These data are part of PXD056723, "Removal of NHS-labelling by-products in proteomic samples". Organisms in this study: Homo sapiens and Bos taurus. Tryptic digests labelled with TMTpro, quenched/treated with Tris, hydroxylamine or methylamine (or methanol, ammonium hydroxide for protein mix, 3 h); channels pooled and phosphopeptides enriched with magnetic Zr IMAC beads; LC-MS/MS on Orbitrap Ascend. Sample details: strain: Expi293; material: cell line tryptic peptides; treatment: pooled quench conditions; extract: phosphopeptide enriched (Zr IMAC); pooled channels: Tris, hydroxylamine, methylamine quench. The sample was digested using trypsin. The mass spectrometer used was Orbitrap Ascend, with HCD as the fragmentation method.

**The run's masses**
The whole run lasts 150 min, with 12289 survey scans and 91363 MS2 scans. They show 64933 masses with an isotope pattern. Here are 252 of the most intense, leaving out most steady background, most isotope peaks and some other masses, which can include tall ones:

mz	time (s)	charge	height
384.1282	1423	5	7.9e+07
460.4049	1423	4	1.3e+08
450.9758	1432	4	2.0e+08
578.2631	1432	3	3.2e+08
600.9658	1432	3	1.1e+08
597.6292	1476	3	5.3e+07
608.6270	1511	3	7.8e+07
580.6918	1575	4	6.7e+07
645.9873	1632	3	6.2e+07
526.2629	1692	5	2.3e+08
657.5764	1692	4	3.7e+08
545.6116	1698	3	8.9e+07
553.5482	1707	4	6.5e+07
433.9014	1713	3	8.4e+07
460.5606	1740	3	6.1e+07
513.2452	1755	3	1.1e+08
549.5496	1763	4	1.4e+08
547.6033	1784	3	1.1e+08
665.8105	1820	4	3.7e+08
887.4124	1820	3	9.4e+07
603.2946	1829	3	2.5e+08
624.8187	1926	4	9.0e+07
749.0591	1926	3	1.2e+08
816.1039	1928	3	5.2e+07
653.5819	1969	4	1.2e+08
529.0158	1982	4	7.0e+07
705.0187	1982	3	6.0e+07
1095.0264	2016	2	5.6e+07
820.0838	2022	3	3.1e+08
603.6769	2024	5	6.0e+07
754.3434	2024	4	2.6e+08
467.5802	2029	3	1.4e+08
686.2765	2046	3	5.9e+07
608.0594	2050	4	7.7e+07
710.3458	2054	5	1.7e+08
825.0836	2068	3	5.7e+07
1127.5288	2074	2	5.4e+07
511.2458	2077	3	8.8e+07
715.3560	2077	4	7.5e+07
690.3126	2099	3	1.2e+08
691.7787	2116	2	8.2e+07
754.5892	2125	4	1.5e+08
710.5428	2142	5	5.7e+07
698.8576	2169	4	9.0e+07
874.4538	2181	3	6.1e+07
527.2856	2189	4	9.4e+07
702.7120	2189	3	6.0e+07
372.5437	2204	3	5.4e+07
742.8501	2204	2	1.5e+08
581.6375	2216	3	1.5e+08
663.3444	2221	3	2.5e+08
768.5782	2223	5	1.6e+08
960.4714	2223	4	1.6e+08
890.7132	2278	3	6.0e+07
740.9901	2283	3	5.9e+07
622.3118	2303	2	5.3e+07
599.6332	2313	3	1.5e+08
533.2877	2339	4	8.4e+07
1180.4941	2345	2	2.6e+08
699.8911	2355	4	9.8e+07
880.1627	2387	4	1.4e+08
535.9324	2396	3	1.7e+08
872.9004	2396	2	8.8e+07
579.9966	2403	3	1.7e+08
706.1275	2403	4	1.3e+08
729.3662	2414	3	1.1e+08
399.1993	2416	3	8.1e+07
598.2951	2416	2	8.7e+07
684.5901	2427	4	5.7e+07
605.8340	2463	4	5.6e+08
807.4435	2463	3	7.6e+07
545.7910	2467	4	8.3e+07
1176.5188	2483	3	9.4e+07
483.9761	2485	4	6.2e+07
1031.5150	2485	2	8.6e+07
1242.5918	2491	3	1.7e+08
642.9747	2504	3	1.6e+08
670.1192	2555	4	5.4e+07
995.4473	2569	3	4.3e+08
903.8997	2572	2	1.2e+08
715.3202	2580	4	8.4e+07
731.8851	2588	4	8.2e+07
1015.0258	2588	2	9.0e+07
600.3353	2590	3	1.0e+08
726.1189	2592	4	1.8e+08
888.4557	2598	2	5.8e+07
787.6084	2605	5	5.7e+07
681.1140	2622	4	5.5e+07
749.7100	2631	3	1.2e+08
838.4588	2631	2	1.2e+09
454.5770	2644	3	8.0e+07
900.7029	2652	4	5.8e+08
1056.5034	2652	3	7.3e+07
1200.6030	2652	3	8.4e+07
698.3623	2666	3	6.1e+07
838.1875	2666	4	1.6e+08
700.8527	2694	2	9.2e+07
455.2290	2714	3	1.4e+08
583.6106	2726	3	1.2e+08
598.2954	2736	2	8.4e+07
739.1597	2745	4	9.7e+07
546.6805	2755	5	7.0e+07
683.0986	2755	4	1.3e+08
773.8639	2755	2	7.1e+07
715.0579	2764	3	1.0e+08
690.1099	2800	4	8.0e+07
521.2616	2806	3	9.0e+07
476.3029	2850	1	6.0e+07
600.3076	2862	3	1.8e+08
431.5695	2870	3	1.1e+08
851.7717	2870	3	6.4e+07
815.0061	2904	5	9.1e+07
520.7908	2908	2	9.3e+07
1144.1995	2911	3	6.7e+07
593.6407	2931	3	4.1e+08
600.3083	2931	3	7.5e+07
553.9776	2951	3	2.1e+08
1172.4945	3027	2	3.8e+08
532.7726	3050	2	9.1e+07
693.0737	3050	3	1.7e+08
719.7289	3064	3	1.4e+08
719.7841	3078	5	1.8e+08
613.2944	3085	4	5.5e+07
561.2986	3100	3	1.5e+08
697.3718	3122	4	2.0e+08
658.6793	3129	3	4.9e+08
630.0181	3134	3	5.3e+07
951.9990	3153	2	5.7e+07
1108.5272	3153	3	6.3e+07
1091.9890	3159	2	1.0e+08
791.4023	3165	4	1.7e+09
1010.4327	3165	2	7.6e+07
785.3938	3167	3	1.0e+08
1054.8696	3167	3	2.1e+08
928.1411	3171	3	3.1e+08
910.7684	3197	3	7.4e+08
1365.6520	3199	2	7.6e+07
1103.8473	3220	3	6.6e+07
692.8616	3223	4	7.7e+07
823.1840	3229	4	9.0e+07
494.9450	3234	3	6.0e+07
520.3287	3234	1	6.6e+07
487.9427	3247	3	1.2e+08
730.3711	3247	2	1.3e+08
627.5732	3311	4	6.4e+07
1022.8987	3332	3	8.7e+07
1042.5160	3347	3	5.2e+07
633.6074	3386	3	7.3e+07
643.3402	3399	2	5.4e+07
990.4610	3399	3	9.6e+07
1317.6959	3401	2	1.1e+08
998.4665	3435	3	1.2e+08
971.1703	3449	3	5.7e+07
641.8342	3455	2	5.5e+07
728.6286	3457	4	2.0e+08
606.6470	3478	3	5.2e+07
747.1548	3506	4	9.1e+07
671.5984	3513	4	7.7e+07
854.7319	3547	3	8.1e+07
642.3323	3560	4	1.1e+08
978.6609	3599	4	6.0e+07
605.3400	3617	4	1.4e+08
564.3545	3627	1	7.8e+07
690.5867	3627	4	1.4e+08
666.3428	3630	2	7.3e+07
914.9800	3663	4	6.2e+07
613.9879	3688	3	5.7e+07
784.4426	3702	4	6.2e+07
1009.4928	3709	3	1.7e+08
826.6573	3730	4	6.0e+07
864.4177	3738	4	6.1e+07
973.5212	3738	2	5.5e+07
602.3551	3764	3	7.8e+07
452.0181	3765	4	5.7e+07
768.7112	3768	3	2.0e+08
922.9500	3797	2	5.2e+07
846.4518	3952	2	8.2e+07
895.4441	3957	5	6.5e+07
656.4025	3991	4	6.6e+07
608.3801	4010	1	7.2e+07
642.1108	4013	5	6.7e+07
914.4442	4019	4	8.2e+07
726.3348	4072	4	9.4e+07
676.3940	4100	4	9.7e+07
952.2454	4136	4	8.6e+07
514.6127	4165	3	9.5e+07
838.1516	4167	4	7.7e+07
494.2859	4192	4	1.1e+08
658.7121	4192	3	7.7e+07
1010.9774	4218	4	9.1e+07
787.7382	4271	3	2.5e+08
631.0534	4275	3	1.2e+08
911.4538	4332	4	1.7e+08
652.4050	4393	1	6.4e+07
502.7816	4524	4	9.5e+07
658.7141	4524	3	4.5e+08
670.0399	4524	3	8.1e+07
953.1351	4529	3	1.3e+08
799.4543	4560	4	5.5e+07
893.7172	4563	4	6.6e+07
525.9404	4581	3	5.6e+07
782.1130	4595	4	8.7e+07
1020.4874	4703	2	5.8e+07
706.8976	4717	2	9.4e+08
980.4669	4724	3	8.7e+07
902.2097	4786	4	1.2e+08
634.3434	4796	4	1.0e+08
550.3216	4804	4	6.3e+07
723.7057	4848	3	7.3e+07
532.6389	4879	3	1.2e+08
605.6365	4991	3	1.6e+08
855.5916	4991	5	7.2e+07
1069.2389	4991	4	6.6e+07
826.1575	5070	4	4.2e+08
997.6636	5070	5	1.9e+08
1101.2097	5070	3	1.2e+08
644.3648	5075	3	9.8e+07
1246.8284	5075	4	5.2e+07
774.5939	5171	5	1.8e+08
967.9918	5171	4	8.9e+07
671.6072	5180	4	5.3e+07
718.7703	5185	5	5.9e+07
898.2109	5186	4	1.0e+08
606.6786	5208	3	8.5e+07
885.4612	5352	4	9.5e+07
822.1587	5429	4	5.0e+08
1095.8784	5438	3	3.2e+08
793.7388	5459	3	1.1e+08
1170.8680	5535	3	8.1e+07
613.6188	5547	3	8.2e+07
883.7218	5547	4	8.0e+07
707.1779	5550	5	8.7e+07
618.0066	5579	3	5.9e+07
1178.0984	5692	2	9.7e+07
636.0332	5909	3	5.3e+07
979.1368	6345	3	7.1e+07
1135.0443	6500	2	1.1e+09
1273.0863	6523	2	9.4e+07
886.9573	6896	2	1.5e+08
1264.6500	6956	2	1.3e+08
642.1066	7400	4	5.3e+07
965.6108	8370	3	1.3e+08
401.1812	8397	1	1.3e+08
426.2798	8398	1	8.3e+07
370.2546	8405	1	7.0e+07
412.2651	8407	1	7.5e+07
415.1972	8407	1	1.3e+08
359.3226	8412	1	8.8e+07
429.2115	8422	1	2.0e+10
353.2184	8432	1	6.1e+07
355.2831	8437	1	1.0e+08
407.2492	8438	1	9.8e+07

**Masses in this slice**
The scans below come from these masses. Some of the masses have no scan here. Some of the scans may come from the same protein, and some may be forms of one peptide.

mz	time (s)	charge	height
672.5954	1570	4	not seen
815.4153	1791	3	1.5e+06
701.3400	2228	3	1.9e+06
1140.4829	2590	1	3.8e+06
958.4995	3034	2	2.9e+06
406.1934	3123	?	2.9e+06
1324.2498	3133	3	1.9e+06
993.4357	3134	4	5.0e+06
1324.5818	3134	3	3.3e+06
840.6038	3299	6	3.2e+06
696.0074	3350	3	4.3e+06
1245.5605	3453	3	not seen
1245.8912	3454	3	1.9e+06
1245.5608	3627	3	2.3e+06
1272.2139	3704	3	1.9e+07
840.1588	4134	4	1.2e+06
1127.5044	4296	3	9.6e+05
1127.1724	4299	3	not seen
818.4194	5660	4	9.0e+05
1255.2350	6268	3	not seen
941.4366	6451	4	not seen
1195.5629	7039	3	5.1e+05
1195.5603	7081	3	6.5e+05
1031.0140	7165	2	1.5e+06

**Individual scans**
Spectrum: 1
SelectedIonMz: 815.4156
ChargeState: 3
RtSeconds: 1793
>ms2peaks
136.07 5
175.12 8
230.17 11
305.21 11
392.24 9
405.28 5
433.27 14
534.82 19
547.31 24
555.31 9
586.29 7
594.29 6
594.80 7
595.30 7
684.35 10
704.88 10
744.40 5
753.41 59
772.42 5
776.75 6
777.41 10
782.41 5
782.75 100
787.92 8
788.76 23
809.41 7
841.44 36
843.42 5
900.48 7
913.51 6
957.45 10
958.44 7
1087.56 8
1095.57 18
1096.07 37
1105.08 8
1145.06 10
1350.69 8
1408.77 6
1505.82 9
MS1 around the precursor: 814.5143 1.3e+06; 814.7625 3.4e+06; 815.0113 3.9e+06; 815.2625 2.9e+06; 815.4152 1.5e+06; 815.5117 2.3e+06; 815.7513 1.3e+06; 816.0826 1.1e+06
Putative IDs:
- [TMTpro]-QNPQS[Phospho]PPQDSSVTSK[TMTpro]R, 90%
Marked peaks:
m/z 175.12: y1
m/z 534.82: y7++
m/z 1408.77: y10
m/z 704.88: y10++
m/z 1505.82: y11
m/z 753.41: y11++
m/z 433.27: b1
m/z 547.31: b2
m/z 772.42: b4
m/z 744.40: y11-H2O++
m/z 787.92: y12-H3PO4++
m/z 900.48: y14-H3PO4++
m/z 841.44: b5-H3PO4
m/z 405.28: a1
m/z 782.75: p-H3PO4+++
m/z 809.41: p-H2O+++
m/z 305.21: whole tag

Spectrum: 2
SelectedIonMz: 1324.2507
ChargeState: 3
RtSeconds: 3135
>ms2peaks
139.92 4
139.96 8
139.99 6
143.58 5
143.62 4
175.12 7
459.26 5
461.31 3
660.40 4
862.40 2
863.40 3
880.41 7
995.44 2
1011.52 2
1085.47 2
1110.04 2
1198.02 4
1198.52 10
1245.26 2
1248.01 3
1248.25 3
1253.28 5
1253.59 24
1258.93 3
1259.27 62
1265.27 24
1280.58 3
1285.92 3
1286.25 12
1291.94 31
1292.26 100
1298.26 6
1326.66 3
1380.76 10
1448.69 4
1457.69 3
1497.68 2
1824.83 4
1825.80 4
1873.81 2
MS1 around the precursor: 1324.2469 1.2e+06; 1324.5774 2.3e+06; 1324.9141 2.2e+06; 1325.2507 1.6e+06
Putative IDs:
- [TMTpro]-RQAPGVGAVGGGS[Phospho]PEREEVGAGYNS[Phospho]EDEYEAAAAR, 55%
- something else, 45%
Marked peaks:
m/z 175.12: y1
m/z 459.26: y5
m/z 880.41: y8
m/z 995.44: y9
m/z 461.31: b1
m/z 660.40: b3
m/z 862.40: y8-H2O
m/z 1198.02: y22-H3PO4++
m/z 1380.76: b13-H3PO4
m/z 1198.52: y22-H3PO4++ isotope

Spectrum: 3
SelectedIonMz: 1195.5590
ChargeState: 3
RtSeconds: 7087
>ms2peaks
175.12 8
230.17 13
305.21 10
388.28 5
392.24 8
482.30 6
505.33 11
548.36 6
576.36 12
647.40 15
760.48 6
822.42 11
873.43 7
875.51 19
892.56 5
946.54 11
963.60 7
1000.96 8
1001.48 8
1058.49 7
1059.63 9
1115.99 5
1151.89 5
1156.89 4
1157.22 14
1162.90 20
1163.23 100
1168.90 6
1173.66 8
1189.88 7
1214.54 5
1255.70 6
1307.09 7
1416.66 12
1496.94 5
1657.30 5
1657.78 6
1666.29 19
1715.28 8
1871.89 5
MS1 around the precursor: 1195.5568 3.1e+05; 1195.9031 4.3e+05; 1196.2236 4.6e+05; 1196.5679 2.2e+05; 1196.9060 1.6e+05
Putative IDs:
- [TMTpro]-SLAALDALNT[Phospho]DDENDEEEYEAWK[TMTpro]VR, 99%
Marked peaks:
m/z 175.12: y1
m/z 892.56: y4
m/z 963.60: y5
m/z 482.30: y5++
m/z 1255.70: y7
m/z 1871.89: y12
m/z 1000.96: y13++
m/z 1058.49: y14++
m/z 1115.99: y15++
m/z 392.24: b1
m/z 505.33: b2
m/z 576.36: b3
m/z 647.40: b4
m/z 760.48: b5
m/z 875.51: b6
m/z 946.54: b7
m/z 1059.63: b8
m/z 1173.66: b9
m/z 1214.54: y17-H3PO4++
m/z 548.36: a3
m/z 1162.90: p-H3PO4+++
m/z 1189.88: p-NH3+++
m/z 305.21: whole tag

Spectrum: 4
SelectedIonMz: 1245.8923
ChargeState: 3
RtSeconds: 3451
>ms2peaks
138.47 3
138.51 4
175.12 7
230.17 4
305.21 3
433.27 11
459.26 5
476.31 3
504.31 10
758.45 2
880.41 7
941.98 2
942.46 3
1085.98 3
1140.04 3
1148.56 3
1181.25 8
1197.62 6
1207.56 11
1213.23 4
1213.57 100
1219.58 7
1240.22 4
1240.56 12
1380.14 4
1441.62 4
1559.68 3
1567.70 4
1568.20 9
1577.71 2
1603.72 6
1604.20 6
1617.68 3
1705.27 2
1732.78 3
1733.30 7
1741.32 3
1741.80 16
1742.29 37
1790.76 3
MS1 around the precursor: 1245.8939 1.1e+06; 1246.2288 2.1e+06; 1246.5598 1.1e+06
Putative IDs:
- [TMTpro]-QAPGVGAVGGGSPEREEVGAGY[Phospho]NSEDEYEAAAAR selected as M+1, 25%
- [TMTpro]-QAPGVGAVGGGSPEREEVGAGYNS[Phospho]EDEYEAAAAR selected as M+1, 20%
- [TMTpro]-QAPGVGAVGGGS[Phospho]PEREEVGAGYNSEDEYEAAAAR selected as M+1, 10%
- something else, 45%
The fragments leave the site open.
Marked peaks (top candidate):
m/z 175.12: y1
m/z 459.26: y5
m/z 880.41: y8
m/z 433.27: b1
m/z 504.31: b2
m/z 941.98: b17++
m/z 476.31: a2
m/z 305.21: whole tag

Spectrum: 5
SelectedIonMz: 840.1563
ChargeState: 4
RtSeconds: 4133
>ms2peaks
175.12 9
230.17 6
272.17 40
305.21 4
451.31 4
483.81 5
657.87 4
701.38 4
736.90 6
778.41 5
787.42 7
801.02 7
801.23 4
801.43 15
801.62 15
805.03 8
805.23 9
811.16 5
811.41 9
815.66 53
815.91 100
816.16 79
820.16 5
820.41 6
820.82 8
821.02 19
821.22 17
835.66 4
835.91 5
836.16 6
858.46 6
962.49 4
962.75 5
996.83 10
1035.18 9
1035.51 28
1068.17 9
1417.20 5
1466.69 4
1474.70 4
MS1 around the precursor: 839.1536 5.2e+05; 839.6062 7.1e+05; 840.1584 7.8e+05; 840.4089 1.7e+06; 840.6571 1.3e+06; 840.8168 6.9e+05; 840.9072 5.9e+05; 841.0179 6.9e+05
Putative IDs:
- [TMTpro]-K[TMTpro]ASATC[Carbamidomethyl]SSATAAASSGLEEWTSRS[Phospho]PR, 80%
- [TMTpro]-K[TMTpro]ASATC[Carbamidomethyl]SSATAAASSGLEEWTS[Phospho]RSPR, 5%
- something else, 15%
The fragments leave the site open.
Marked peaks (top candidate):
m/z 175.12: y1
m/z 272.17: y2
m/z 483.81: b4++
m/z 657.87: b7++
m/z 701.38: b8++
m/z 736.90: b9++
m/z 787.42: b10++
m/z 858.46: b12++
m/z 778.41: b10-H2O++
m/z 815.66: p-H3PO4++++
m/z 835.66: p-H2O++++
m/z 835.91: p-NH3++++
m/z 305.21: whole tag
m/z 815.91: p-H3PO4++++ isotope
m/z 816.16: p-H3PO4++++ 2nd isotope
m/z 836.16: p-NH3++++ isotope

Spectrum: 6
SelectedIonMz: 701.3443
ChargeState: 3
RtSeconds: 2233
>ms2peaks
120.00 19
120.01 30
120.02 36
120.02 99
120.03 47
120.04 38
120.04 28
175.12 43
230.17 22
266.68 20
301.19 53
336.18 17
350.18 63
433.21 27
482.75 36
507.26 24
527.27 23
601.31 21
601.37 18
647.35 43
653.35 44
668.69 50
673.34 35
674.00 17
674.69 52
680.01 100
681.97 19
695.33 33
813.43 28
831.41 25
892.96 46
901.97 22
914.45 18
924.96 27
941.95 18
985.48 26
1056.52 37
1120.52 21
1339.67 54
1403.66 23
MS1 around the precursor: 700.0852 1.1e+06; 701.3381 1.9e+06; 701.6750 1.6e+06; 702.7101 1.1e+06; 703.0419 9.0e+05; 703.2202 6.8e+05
Putative IDs:
- [TMTpro]-ARS[Phospho]PSVAAM[Oxidation]ASPQLC[Carbamidomethyl]R, 90%
Marked peaks:
m/z 175.12: y1
m/z 673.34: y5
m/z 831.41: y7
m/z 1120.52: y10
m/z 1403.66: y13
m/z 266.68: b2++
m/z 350.18: b3++
m/z 527.27: b7++
m/z 914.45: y8-CH4SO
m/z 985.48: y9-CH4SO
m/z 1056.52: y10-CH4SO
m/z 1339.67: y13-CH4SO
m/z 601.37: b3-H3PO4
m/z 301.19: b3-H3PO4++
m/z 433.21: b5-H2O++
m/z 482.75: b6-H2O++
m/z 668.69: p-H3PO4+++
m/z 680.01: p-CH4SO+++
m/z 695.33: p-H2O+++

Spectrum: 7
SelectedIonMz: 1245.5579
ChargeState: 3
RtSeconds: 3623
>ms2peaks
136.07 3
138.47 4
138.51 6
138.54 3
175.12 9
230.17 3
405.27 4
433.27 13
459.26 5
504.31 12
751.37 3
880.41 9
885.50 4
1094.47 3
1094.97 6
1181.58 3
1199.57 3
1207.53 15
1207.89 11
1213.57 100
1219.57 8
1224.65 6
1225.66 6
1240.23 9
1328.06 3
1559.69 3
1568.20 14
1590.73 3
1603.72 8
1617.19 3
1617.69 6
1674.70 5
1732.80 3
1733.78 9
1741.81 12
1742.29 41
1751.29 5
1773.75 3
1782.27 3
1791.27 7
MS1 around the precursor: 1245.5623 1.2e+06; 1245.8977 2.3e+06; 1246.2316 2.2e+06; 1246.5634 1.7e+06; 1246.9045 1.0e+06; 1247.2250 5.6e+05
Putative IDs:
- [TMTpro]-QAPGVGAVGGGS[Phospho]PEREEVGAGYNSEDEYEAAAAR, 40%
- [TMTpro]-QAPGVGAVGGGSPEREEVGAGYNS[Phospho]EDEYEAAAAR, 10%
- [TMTpro]-QAPGVGAVGGGSPEREEVGAGY[Phospho]NSEDEYEAAAAR, 5%
- something else, 45%
The fragments leave the site open.
Marked peaks (top candidate):
m/z 175.12: y1
m/z 459.26: y5
m/z 751.37: y7
m/z 880.41: y8
m/z 433.27: b1
m/z 504.31: b2
m/z 885.50: b7
m/z 1224.65: b12-H3PO4
m/z 405.27: a1
m/z 136.07: Imm-Y
m/z 1225.66: b12-H3PO4 isotope

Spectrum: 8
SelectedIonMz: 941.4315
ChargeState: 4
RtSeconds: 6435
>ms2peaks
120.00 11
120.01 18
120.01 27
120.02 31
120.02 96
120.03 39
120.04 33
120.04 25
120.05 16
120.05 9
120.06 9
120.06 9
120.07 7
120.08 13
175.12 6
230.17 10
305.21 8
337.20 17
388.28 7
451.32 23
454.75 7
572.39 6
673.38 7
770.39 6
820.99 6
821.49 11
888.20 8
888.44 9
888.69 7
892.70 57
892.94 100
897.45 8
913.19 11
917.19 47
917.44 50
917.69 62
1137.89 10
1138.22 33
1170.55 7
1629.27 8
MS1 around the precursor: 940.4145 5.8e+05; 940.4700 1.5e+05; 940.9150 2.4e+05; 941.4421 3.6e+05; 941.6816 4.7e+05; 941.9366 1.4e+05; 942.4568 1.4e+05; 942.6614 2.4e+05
Putative IDs:
- [TMTpro]-RPDY[Phospho]APMESS[Phospho]DEEDEEFQFIK[TMTpro]K[TMTpro], 20%
- [TMTpro]-RPDY[Phospho]APMES[Phospho]SDEEDEEFQFIK[TMTpro]K[TMTpro], 20%
- [TMTpro]-RPDYAPMES[Phospho]S[Phospho]DEEDEEFQFIK[TMTpro]K[TMTpro], 20%
- something else, 40%
The fragments leave the site open.
Marked peaks (top candidate):
m/z 451.32: y1
m/z 572.39: y4++
m/z 673.38: b3
m/z 337.20: b3++
m/z 120.08: Imm-F

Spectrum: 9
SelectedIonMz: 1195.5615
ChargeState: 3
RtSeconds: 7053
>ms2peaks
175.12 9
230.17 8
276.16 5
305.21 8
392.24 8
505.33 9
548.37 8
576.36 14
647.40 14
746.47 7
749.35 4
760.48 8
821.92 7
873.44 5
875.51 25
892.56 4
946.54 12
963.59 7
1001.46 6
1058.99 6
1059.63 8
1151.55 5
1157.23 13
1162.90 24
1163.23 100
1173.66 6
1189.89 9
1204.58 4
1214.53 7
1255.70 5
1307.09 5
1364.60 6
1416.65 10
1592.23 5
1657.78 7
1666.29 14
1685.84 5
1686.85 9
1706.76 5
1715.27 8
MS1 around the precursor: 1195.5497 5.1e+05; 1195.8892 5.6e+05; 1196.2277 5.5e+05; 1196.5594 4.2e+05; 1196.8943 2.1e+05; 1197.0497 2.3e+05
Same precursor as scan 3. Shared peaks include scan 3's b6, b7, b8, b9, y1, y4, y5 and y7.
Putative IDs:
- [TMTpro]-SLAALDALNT[Phospho]DDENDEEEYEAWK[TMTpro]VR, 98%
Marked peaks:
m/z 175.12: y1
m/z 892.56: y4
m/z 963.59: y5
m/z 1255.70: y7
m/z 821.92: y10++
m/z 392.24: b1
m/z 505.33: b2
m/z 576.36: b3
m/z 647.40: b4
m/z 760.48: b5
m/z 875.51: b6
m/z 946.54: b7
m/z 1059.63: b8
m/z 1173.66: b9
m/z 1214.53: y17-H3PO4++
m/z 548.37: a3
m/z 1162.90: p-H3PO4+++
m/z 1189.89: p-NH3+++
m/z 305.21: whole tag

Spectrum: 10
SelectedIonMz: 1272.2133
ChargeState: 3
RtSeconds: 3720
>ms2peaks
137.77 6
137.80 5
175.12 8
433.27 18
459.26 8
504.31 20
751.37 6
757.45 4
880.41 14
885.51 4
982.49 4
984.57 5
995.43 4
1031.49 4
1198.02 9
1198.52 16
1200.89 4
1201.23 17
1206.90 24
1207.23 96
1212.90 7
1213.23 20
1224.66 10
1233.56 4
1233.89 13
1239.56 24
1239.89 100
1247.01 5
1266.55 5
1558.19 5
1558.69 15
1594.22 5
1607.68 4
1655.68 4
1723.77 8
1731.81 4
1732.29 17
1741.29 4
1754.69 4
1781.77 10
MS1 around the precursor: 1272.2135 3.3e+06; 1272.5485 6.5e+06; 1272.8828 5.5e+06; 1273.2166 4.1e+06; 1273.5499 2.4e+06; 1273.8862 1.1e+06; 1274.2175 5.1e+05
Putative IDs:
- [TMTpro]-QAPGVGAVGGGS[Phospho]PEREEVGAGYNS[Phospho]EDEYEAAAAR, 90%
Marked peaks:
m/z 175.12: y1
m/z 459.26: y5
m/z 751.37: y7
m/z 880.41: y8
m/z 995.43: y9
m/z 1247.01: y22++
m/z 433.27: b1
m/z 504.31: b2
m/z 757.45: b5
m/z 885.51: b7
m/z 984.57: b8
m/z 1031.49: b18++
m/z 1655.68: y16-H3PO4
m/z 1198.02: y22-H3PO4++
m/z 1224.66: b12-H3PO4
m/z 1239.56: p-H3PO4+++
m/z 1266.55: p-NH3+++
m/z 1198.52: y22-H3PO4++ isotope
m/z 1239.89: p-H3PO4+++ isotope

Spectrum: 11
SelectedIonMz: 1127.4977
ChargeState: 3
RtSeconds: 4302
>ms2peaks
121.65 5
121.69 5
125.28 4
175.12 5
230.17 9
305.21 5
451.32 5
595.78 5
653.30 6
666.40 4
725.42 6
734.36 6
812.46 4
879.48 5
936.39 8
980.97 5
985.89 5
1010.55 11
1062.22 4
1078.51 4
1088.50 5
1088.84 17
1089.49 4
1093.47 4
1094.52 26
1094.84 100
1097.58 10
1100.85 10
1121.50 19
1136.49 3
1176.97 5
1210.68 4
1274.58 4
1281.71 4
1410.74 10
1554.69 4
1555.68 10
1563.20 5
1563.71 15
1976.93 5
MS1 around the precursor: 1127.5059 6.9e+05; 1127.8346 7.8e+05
Putative IDs:
- [TMTpro]-GQEDSSRGS[Phospho]DNSSYDEALSPTSPGPLSVR selected as M+1, 30%
- [TMTpro]-GQEDSS[Phospho]RGSDNSSYDEALSPTSPGPLSVR selected as M+1, 30%
- [TMTpro]-GQEDS[Phospho]SRGSDNSSYDEALSPTSPGPLSVR selected as M+1, 25%
The fragments leave the site open.
Marked peaks (top candidate):
m/z 175.12: y1
m/z 725.42: y7
m/z 812.46: y8
m/z 1010.55: y10
m/z 1097.58: y11
m/z 1210.68: y12
m/z 1281.71: y13
m/z 1410.74: y14
m/z 1976.93: y19
m/z 734.36: b4
m/z 1274.58: y25-H3PO4++
m/z 595.78: b9-H3PO4++
m/z 653.30: b10-H3PO4++
m/z 936.39: b15-H3PO4++
m/z 1136.49: b19-H3PO4++
m/z 1176.97: b19-NH3++
m/z 1094.52: p-H3PO4+++
m/z 1121.50: p-NH3+++
m/z 305.21: whole tag
m/z 1094.84: p-H3PO4+++ isotope

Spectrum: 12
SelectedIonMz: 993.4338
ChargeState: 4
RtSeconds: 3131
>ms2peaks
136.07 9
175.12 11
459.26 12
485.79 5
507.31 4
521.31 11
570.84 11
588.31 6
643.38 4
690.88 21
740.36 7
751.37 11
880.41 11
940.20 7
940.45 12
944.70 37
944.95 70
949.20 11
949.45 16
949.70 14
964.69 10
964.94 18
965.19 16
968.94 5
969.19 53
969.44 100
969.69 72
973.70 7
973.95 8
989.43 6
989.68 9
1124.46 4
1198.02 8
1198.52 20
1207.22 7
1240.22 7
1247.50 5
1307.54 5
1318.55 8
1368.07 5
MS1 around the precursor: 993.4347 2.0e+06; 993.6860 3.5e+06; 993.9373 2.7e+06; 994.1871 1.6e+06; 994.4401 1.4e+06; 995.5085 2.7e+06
Against scan 10, this peptide measures about 156.09 Da heavier. Shared peaks include that scan's y1, y5, y7 and y8.
Putative IDs:
- [TMTpro]-RQAPGVGAVGGGS[Phospho]PEREEVGAGYNS[Phospho]EDEYEAAAAR, 90%
Marked peaks:
m/z 175.12: y1
m/z 459.26: y5
m/z 588.31: y6
m/z 751.37: y7
m/z 880.41: y8
m/z 485.79: b7++
m/z 521.31: b8++
m/z 570.84: b9++
m/z 1307.54: y12-H3PO4
m/z 1198.02: y22-H3PO4++
m/z 643.38: b3-NH3
m/z 690.88: b13-H3PO4++
m/z 968.94: p-H3PO4++++
m/z 136.07: Imm-Y
m/z 1198.52: y22-H3PO4++ isotope

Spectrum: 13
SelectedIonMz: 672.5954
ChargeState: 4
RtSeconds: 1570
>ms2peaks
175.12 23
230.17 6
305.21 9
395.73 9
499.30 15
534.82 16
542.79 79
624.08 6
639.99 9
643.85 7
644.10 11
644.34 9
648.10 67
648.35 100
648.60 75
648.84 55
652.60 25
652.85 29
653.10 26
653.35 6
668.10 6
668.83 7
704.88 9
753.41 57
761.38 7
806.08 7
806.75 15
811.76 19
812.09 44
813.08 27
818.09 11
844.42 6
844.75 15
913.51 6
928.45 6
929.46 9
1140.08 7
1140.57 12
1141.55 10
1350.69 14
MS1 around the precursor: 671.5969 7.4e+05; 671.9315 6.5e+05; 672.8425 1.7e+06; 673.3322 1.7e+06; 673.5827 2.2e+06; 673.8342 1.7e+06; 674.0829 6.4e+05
Relative to scan 1, the neutral mass is about 243.13 Da heavier. The peaks in common include that scan's y1, y7++, y10++ and y11++.
Putative IDs:
- [TMTpro]-SRQNPQS[Phospho]PPQDSSVTSK[TMTpro]R, 90%
Marked peaks:
m/z 175.12: y1
m/z 534.82: y7++
m/z 704.88: y10++
m/z 753.41: y11++
m/z 395.73: b4++
m/z 542.79: b7-H3PO4++
m/z 761.38: b11-H3PO4++
m/z 648.10: p-H3PO4++++
m/z 668.10: p-H2O++++
m/z 305.21: whole tag
m/z 648.35: p-H3PO4++++ isotope
m/z 648.60: p-H3PO4++++ 2nd isotope

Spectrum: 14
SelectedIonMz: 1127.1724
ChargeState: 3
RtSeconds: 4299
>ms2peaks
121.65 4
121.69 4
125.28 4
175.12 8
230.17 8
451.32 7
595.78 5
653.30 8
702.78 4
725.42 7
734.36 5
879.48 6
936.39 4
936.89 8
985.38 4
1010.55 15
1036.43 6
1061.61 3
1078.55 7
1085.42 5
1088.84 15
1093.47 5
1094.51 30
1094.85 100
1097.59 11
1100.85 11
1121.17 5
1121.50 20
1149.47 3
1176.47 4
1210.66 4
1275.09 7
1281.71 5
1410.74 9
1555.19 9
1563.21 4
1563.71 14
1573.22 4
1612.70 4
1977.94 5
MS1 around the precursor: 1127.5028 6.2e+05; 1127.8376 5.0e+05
Putative IDs:
- [TMTpro]-GQEDSSRGS[Phospho]DNSSYDEALSPTSPGPLSVR, 35%
- [TMTpro]-GQEDS[Phospho]SRGSDNSSYDEALSPTSPGPLSVR, 30%
- [TMTpro]-GQEDSS[Phospho]RGSDNSSYDEALSPTSPGPLSVR, 25%
The fragments leave the site open.
Marked peaks (top candidate):
m/z 175.12: y1
m/z 725.42: y7
m/z 1010.55: y10
m/z 1097.59: y11
m/z 1210.66: y12
m/z 1281.71: y13
m/z 1410.74: y14
m/z 734.36: b4
m/z 985.38: b15++
m/z 1085.42: b17++
m/z 595.78: b9-H3PO4++
m/z 653.30: b10-H3PO4++
m/z 936.39: b15-H3PO4++
m/z 1036.43: b17-H3PO4++
m/z 1176.47: b19-H2O++
m/z 1094.51: p-H3PO4+++
m/z 1121.17: p-H2O+++
m/z 1121.50: p-NH3+++
m/z 936.89: b15-H3PO4++ isotope
m/z 1094.85: p-H3PO4+++ isotope

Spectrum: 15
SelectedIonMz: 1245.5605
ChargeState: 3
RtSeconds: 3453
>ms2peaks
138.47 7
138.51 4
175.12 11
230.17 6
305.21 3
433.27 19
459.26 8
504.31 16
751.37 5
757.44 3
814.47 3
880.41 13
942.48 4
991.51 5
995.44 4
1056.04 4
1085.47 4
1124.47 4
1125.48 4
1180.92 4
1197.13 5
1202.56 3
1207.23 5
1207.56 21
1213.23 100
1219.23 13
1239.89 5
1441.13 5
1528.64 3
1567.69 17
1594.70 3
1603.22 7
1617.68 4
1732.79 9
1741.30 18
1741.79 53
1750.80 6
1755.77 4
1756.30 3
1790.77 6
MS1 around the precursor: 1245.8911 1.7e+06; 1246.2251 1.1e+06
Compared with scan 10, the neutral mass is about 79.96 Da lighter. Recurring here: that scan's b1, b2, b5, y1, y5, y7, y8 and y9. Moved by the same mass, divided by the ion's charge: scan 10's b18++ to 991.51.
Putative IDs:
- [TMTpro]-QAPGVGAVGGGSPEREEVGAGYNS[Phospho]EDEYEAAAAR, 50%
- [TMTpro]-QAPGVGAVGGGSPEREEVGAGY[Phospho]NSEDEYEAAAAR, 25%
- [TMTpro]-QAPGVGAVGGGS[Phospho]PEREEVGAGYNSEDEYEAAAAR, 15%
The fragments leave the site open.
Marked peaks (top candidate):
m/z 175.12: y1
m/z 459.26: y5
m/z 751.37: y7
m/z 880.41: y8
m/z 995.44: y9
m/z 1124.47: y10
m/z 433.27: b1
m/z 504.31: b2
m/z 757.44: b5
m/z 814.47: b6
m/z 991.51: b18++
m/z 1239.89: p-NH3+++
m/z 305.21: whole tag
m/z 1125.48: y10 isotope

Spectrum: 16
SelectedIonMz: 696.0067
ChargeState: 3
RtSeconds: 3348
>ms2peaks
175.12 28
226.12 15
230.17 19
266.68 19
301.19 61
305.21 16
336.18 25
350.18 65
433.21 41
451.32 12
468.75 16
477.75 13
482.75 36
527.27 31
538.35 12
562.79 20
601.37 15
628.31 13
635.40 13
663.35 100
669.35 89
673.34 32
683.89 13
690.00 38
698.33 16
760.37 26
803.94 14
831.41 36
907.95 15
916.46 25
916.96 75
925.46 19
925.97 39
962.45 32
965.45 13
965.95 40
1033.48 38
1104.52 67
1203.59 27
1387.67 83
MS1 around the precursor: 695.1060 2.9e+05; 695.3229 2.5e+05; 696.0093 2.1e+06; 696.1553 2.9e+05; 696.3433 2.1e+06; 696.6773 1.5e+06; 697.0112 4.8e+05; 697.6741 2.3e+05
Relative to scan 6, this peptide measures about 16.01 Da lighter. Recurring here: that scan's b2++, b3++, b7++, y1, y5 and y7. Shifted by that mass: that scan's y10 to 1104.52, y13 to 1387.67.
Putative IDs:
- [TMTpro]-ARS[Phospho]PSVAAMASPQLC[Carbamidomethyl]R, 99%
Marked peaks:
m/z 175.12: y1
m/z 673.34: y5
m/z 760.37: y6
m/z 831.41: y7
m/z 962.45: y8
m/z 1033.48: y9
m/z 1104.52: y10
m/z 1203.59: y11
m/z 1387.67: y13
m/z 266.68: b2++
m/z 350.18: b3++
m/z 527.27: b7++
m/z 562.79: b8++
m/z 628.31: b9++
m/z 601.37: b3-H3PO4
m/z 301.19: b3-H3PO4++
m/z 433.21: b5-H2O++
m/z 482.75: b6-H2O++
m/z 698.33: b11-H2O++
m/z 663.35: p-H3PO4+++
m/z 690.00: p-H2O+++
m/z 226.12: internal PQ
m/z 305.21: whole tag

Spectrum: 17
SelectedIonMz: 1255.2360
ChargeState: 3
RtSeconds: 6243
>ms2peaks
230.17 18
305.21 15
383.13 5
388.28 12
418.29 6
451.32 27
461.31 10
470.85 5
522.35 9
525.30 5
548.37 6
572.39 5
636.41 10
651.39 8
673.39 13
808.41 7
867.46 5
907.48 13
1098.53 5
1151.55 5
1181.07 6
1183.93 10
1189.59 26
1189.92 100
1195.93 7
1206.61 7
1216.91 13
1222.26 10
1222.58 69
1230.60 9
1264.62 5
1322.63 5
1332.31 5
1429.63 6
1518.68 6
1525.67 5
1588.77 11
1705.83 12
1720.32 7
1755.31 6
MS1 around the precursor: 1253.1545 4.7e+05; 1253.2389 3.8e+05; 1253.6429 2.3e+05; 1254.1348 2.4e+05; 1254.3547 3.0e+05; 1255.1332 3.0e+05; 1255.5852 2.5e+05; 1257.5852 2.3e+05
Putative IDs:
- [TMTpro]-RPDYAPMES[Phospho]S[Phospho]DEEDEEFQFIK[TMTpro]K[TMTpro] selected as M+1, 65%
- [TMTpro]-RPDYAPMES[Phospho]S[Phospho]DEEDEEFQ[Deamidated]FIK[TMTpro]K[TMTpro], 20%
- something else, 15%
Either deamidation, or the instrument picked a heavier isotope.
Marked peaks (top candidate):
m/z 451.32: y1
m/z 572.39: y4++
m/z 636.41: y5++
m/z 461.31: b1
m/z 673.39: b3
m/z 907.48: b5
m/z 1264.62: b8
m/z 1222.26: p-H3PO4+++
m/z 305.21: whole tag

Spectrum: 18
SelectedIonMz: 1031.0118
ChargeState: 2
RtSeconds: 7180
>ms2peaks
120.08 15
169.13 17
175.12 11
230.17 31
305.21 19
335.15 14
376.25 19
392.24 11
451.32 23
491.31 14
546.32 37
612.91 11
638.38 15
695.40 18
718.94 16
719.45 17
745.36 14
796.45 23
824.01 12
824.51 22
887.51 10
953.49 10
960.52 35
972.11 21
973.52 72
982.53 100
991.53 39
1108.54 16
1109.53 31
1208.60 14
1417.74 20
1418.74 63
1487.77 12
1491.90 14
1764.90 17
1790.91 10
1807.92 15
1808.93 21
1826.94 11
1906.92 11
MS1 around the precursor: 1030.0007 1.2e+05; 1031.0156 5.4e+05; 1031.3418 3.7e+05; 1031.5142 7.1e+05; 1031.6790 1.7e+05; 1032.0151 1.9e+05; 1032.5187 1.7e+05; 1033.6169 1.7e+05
Putative IDs:
- [TMTpro]-ATS[Phospho]PLVSLYPALEC[Carbamidomethyl]R, 85%
- something else, 15%
Marked peaks:
m/z 175.12: y1
m/z 335.15: y2
m/z 745.36: y6
m/z 1108.54: y9
m/z 1417.74: y12
m/z 376.25: b1
m/z 953.49: b6
m/z 546.32: b3-H3PO4
m/z 305.21: whole tag

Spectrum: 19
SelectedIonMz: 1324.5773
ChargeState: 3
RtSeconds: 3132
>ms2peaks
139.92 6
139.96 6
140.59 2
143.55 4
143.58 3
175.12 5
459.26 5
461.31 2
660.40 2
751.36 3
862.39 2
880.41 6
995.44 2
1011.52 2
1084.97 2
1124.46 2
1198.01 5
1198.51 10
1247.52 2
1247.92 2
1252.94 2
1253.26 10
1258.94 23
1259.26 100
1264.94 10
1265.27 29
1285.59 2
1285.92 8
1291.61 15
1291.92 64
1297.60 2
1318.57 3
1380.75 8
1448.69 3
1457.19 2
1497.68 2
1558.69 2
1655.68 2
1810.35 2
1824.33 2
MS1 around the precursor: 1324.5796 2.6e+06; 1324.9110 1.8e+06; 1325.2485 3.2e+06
Putative IDs:
- [TMTpro]-RQAPGVGAVGGGS[Phospho]PEREEVGAGYNS[Phospho]EDEYEAAAAR selected as M+1, 90%
Marked peaks:
m/z 175.12: y1
m/z 459.26: y5
m/z 751.36: y7
m/z 880.41: y8
m/z 995.44: y9
m/z 461.31: b1
m/z 660.40: b3
m/z 862.39: y8-H2O
m/z 1655.68: y16-H3PO4
m/z 1084.97: y20-H3PO4++
m/z 1198.01: y22-H3PO4++
m/z 1380.75: b13-H3PO4
m/z 1318.57: p-NH3+++
m/z 1198.51: y22-H3PO4++ isotope

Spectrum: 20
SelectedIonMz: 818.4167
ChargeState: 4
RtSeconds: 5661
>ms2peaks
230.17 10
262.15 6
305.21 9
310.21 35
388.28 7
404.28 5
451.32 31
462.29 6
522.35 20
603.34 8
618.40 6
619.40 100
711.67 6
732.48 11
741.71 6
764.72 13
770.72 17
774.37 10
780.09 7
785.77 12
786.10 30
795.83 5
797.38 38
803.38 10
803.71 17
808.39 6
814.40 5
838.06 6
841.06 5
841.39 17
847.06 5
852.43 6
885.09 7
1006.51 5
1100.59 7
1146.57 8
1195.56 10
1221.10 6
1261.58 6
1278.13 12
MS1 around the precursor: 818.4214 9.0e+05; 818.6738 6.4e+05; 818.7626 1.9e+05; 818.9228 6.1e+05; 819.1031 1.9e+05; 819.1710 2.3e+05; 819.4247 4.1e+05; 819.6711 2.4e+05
Putative IDs:
- [TMTpro]-K[TMTpro]ADSEEERDDVSTLGS[Phospho]MLPAK[TMTpro], 35%
- [TMTpro]-K[TMTpro]ADSEEERDDVS[Phospho]TLGSMLPAK[TMTpro], 30%
- [TMTpro]-K[TMTpro]ADSEEERDDVST[Phospho]LGSMLPAK[TMTpro], 15%
- [TMTpro]-K[TMTpro]ADS[Phospho]EEERDDVSTLGSMLPAK[TMTpro], 15%
The fragments leave the site open.
Marked peaks (top candidate):
m/z 451.32: y1
m/z 522.35: y2
m/z 619.40: y3
m/z 310.21: y3++
m/z 732.48: y4
m/z 462.29: b3++
m/z 803.38: b16+++
m/z 847.06: b17+++
m/z 1195.56: b16-H2O++
m/z 1221.10: b17-H3PO4++
m/z 1261.58: b17-NH3++
m/z 305.21: whole tag
m/z 803.71: b16+++ isotope

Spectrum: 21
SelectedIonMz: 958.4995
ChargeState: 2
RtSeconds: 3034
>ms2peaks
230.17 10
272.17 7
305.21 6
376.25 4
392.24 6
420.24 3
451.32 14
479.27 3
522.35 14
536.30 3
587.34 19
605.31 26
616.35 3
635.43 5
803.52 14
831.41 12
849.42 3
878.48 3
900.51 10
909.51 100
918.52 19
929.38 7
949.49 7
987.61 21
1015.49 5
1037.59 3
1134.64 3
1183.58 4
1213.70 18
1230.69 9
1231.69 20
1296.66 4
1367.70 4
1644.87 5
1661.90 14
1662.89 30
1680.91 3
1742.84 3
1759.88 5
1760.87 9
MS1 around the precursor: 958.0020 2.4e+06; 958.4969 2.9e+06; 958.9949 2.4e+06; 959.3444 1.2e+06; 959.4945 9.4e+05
Putative IDs:
- [TMTpro]-SSGS[Phospho]PEPSPAIAK[TMTpro], 99%
Marked peaks:
m/z 451.32: y1
m/z 522.35: y2
m/z 635.43: y3
m/z 803.52: y5
m/z 987.61: y7
m/z 1213.70: y9
m/z 392.24: b1
m/z 479.27: b2
m/z 536.30: b3
m/z 929.38: b6
m/z 605.31: b4-H3PO4
m/z 831.41: b6-H3PO4
m/z 1015.49: b8-H3PO4
m/z 1183.58: b10-H3PO4
m/z 1296.66: b11-H3PO4
m/z 1367.70: b12-H3PO4
m/z 909.51: p-H3PO4++
m/z 949.49: p-H2O++
m/z 305.21: whole tag

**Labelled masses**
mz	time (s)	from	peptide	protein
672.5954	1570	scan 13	[TMTpro]-SRQNPQS[Phospho]PPQDSSVTSK[TMTpro]R	HDAC6
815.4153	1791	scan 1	[TMTpro]-QNPQS[Phospho]PPQDSSVTSK[TMTpro]R	HDAC6
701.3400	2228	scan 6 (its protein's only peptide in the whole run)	[TMTpro]-ARS[Phospho]PSVAAM[Oxidation]ASPQLC[Carbamidomethyl]R	MPST (rests on one peptide)
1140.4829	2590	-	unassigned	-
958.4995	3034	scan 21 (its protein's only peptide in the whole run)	[TMTpro]-SSGS[Phospho]PEPSPAIAK[TMTpro]	DCAF15 (rests on one peptide)
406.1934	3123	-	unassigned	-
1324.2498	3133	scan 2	[TMTpro]-RQAPGVGAVGGGS[Phospho]PEREEVGAGYNS[Phospho]EDEYEAAAAR (uncertain)	OTUD5, if the peptide is right
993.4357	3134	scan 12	[TMTpro]-RQAPGVGAVGGGS[Phospho]PEREEVGAGYNS[Phospho]EDEYEAAAAR	OTUD5
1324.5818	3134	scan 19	[TMTpro]-RQAPGVGAVGGGS[Phospho]PEREEVGAGYNS[Phospho]EDEYEAAAAR selected as M+1	OTUD5
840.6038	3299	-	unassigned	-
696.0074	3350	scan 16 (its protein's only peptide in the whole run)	[TMTpro]-ARS[Phospho]PSVAAMASPQLC[Carbamidomethyl]R	MPST (rests on one peptide)
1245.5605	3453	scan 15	[TMTpro]-QAPGVGAVGGGSPEREEVGAGYNS[Phospho]EDEYEAAAAR (site uncertain)	OTUD5
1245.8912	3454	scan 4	[TMTpro]-QAPGVGAVGGGSPEREEVGAGY[Phospho]NSEDEYEAAAAR selected as M+1 (only a guess)	OTUD5, if the peptide is right
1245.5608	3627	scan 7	[TMTpro]-QAPGVGAVGGGS[Phospho]PEREEVGAGYNSEDEYEAAAAR (only a guess)	OTUD5, if the peptide is right
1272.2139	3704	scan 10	[TMTpro]-QAPGVGAVGGGS[Phospho]PEREEVGAGYNS[Phospho]EDEYEAAAAR	OTUD5
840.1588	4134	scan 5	[TMTpro]-K[TMTpro]ASATC[Carbamidomethyl]SSATAAASSGLEEWTSRS[Phospho]PR (site uncertain)	OTUD5
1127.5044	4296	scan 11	[TMTpro]-GQEDSSRGS[Phospho]DNSSYDEALSPTSPGPLSVR selected as M+1 (site uncertain)	PHC1
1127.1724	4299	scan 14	[TMTpro]-GQEDSSRGS[Phospho]DNSSYDEALSPTSPGPLSVR (site uncertain)	PHC1
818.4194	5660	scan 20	[TMTpro]-K[TMTpro]ADSEEERDDVSTLGS[Phospho]MLPAK[TMTpro] (site uncertain)	PHC1
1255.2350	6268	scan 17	[TMTpro]-RPDYAPMES[Phospho]S[Phospho]DEEDEEFQFIK[TMTpro]K[TMTpro] selected as M+1 (uncertain)	MFAP1
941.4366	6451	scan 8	[TMTpro]-RPDY[Phospho]APMESS[Phospho]DEEDEEFQFIK[TMTpro]K[TMTpro] (only a guess)	MFAP1, if the peptide is right
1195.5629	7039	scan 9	[TMTpro]-SLAALDALNT[Phospho]DDENDEEEYEAWK[TMTpro]VR	MFAP1
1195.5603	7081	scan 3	[TMTpro]-SLAALDALNT[Phospho]DDENDEEEYEAWK[TMTpro]VR	MFAP1
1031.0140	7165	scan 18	[TMTpro]-ATS[Phospho]PLVSLYPALEC[Carbamidomethyl]R	OTUD5

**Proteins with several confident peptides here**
- Scans 1 and 13: 2 peptides of Protein deacetylase HDAC6 (HDAC6, Q9UBN7). These scans cover residues 16-33 of its 1215 residues.
- Scans 3, 9 and 17: 2 peptides of Microfibrillar-associated protein 1 (MFAP1, P55081). These scans cover residues 44-65 and 258-282 of its 439 residues. Scan 8 may belong here too.
- Scans 5, 10, 12, 15, 18 and 19: 4 peptides of OTU domain-containing protein 5 (OTUD5, Q96G74). These scans cover residues 153-187, 429-454 and 506-520 of its 571 residues. Scans 2, 4 and 7 may belong here too.
- Scans 11, 14 and 20: 2 peptides of Polyhomeotic-like protein 1 (PHC1, P78364). These scans cover residues 642-662 and 877-905 of its 1004 residues.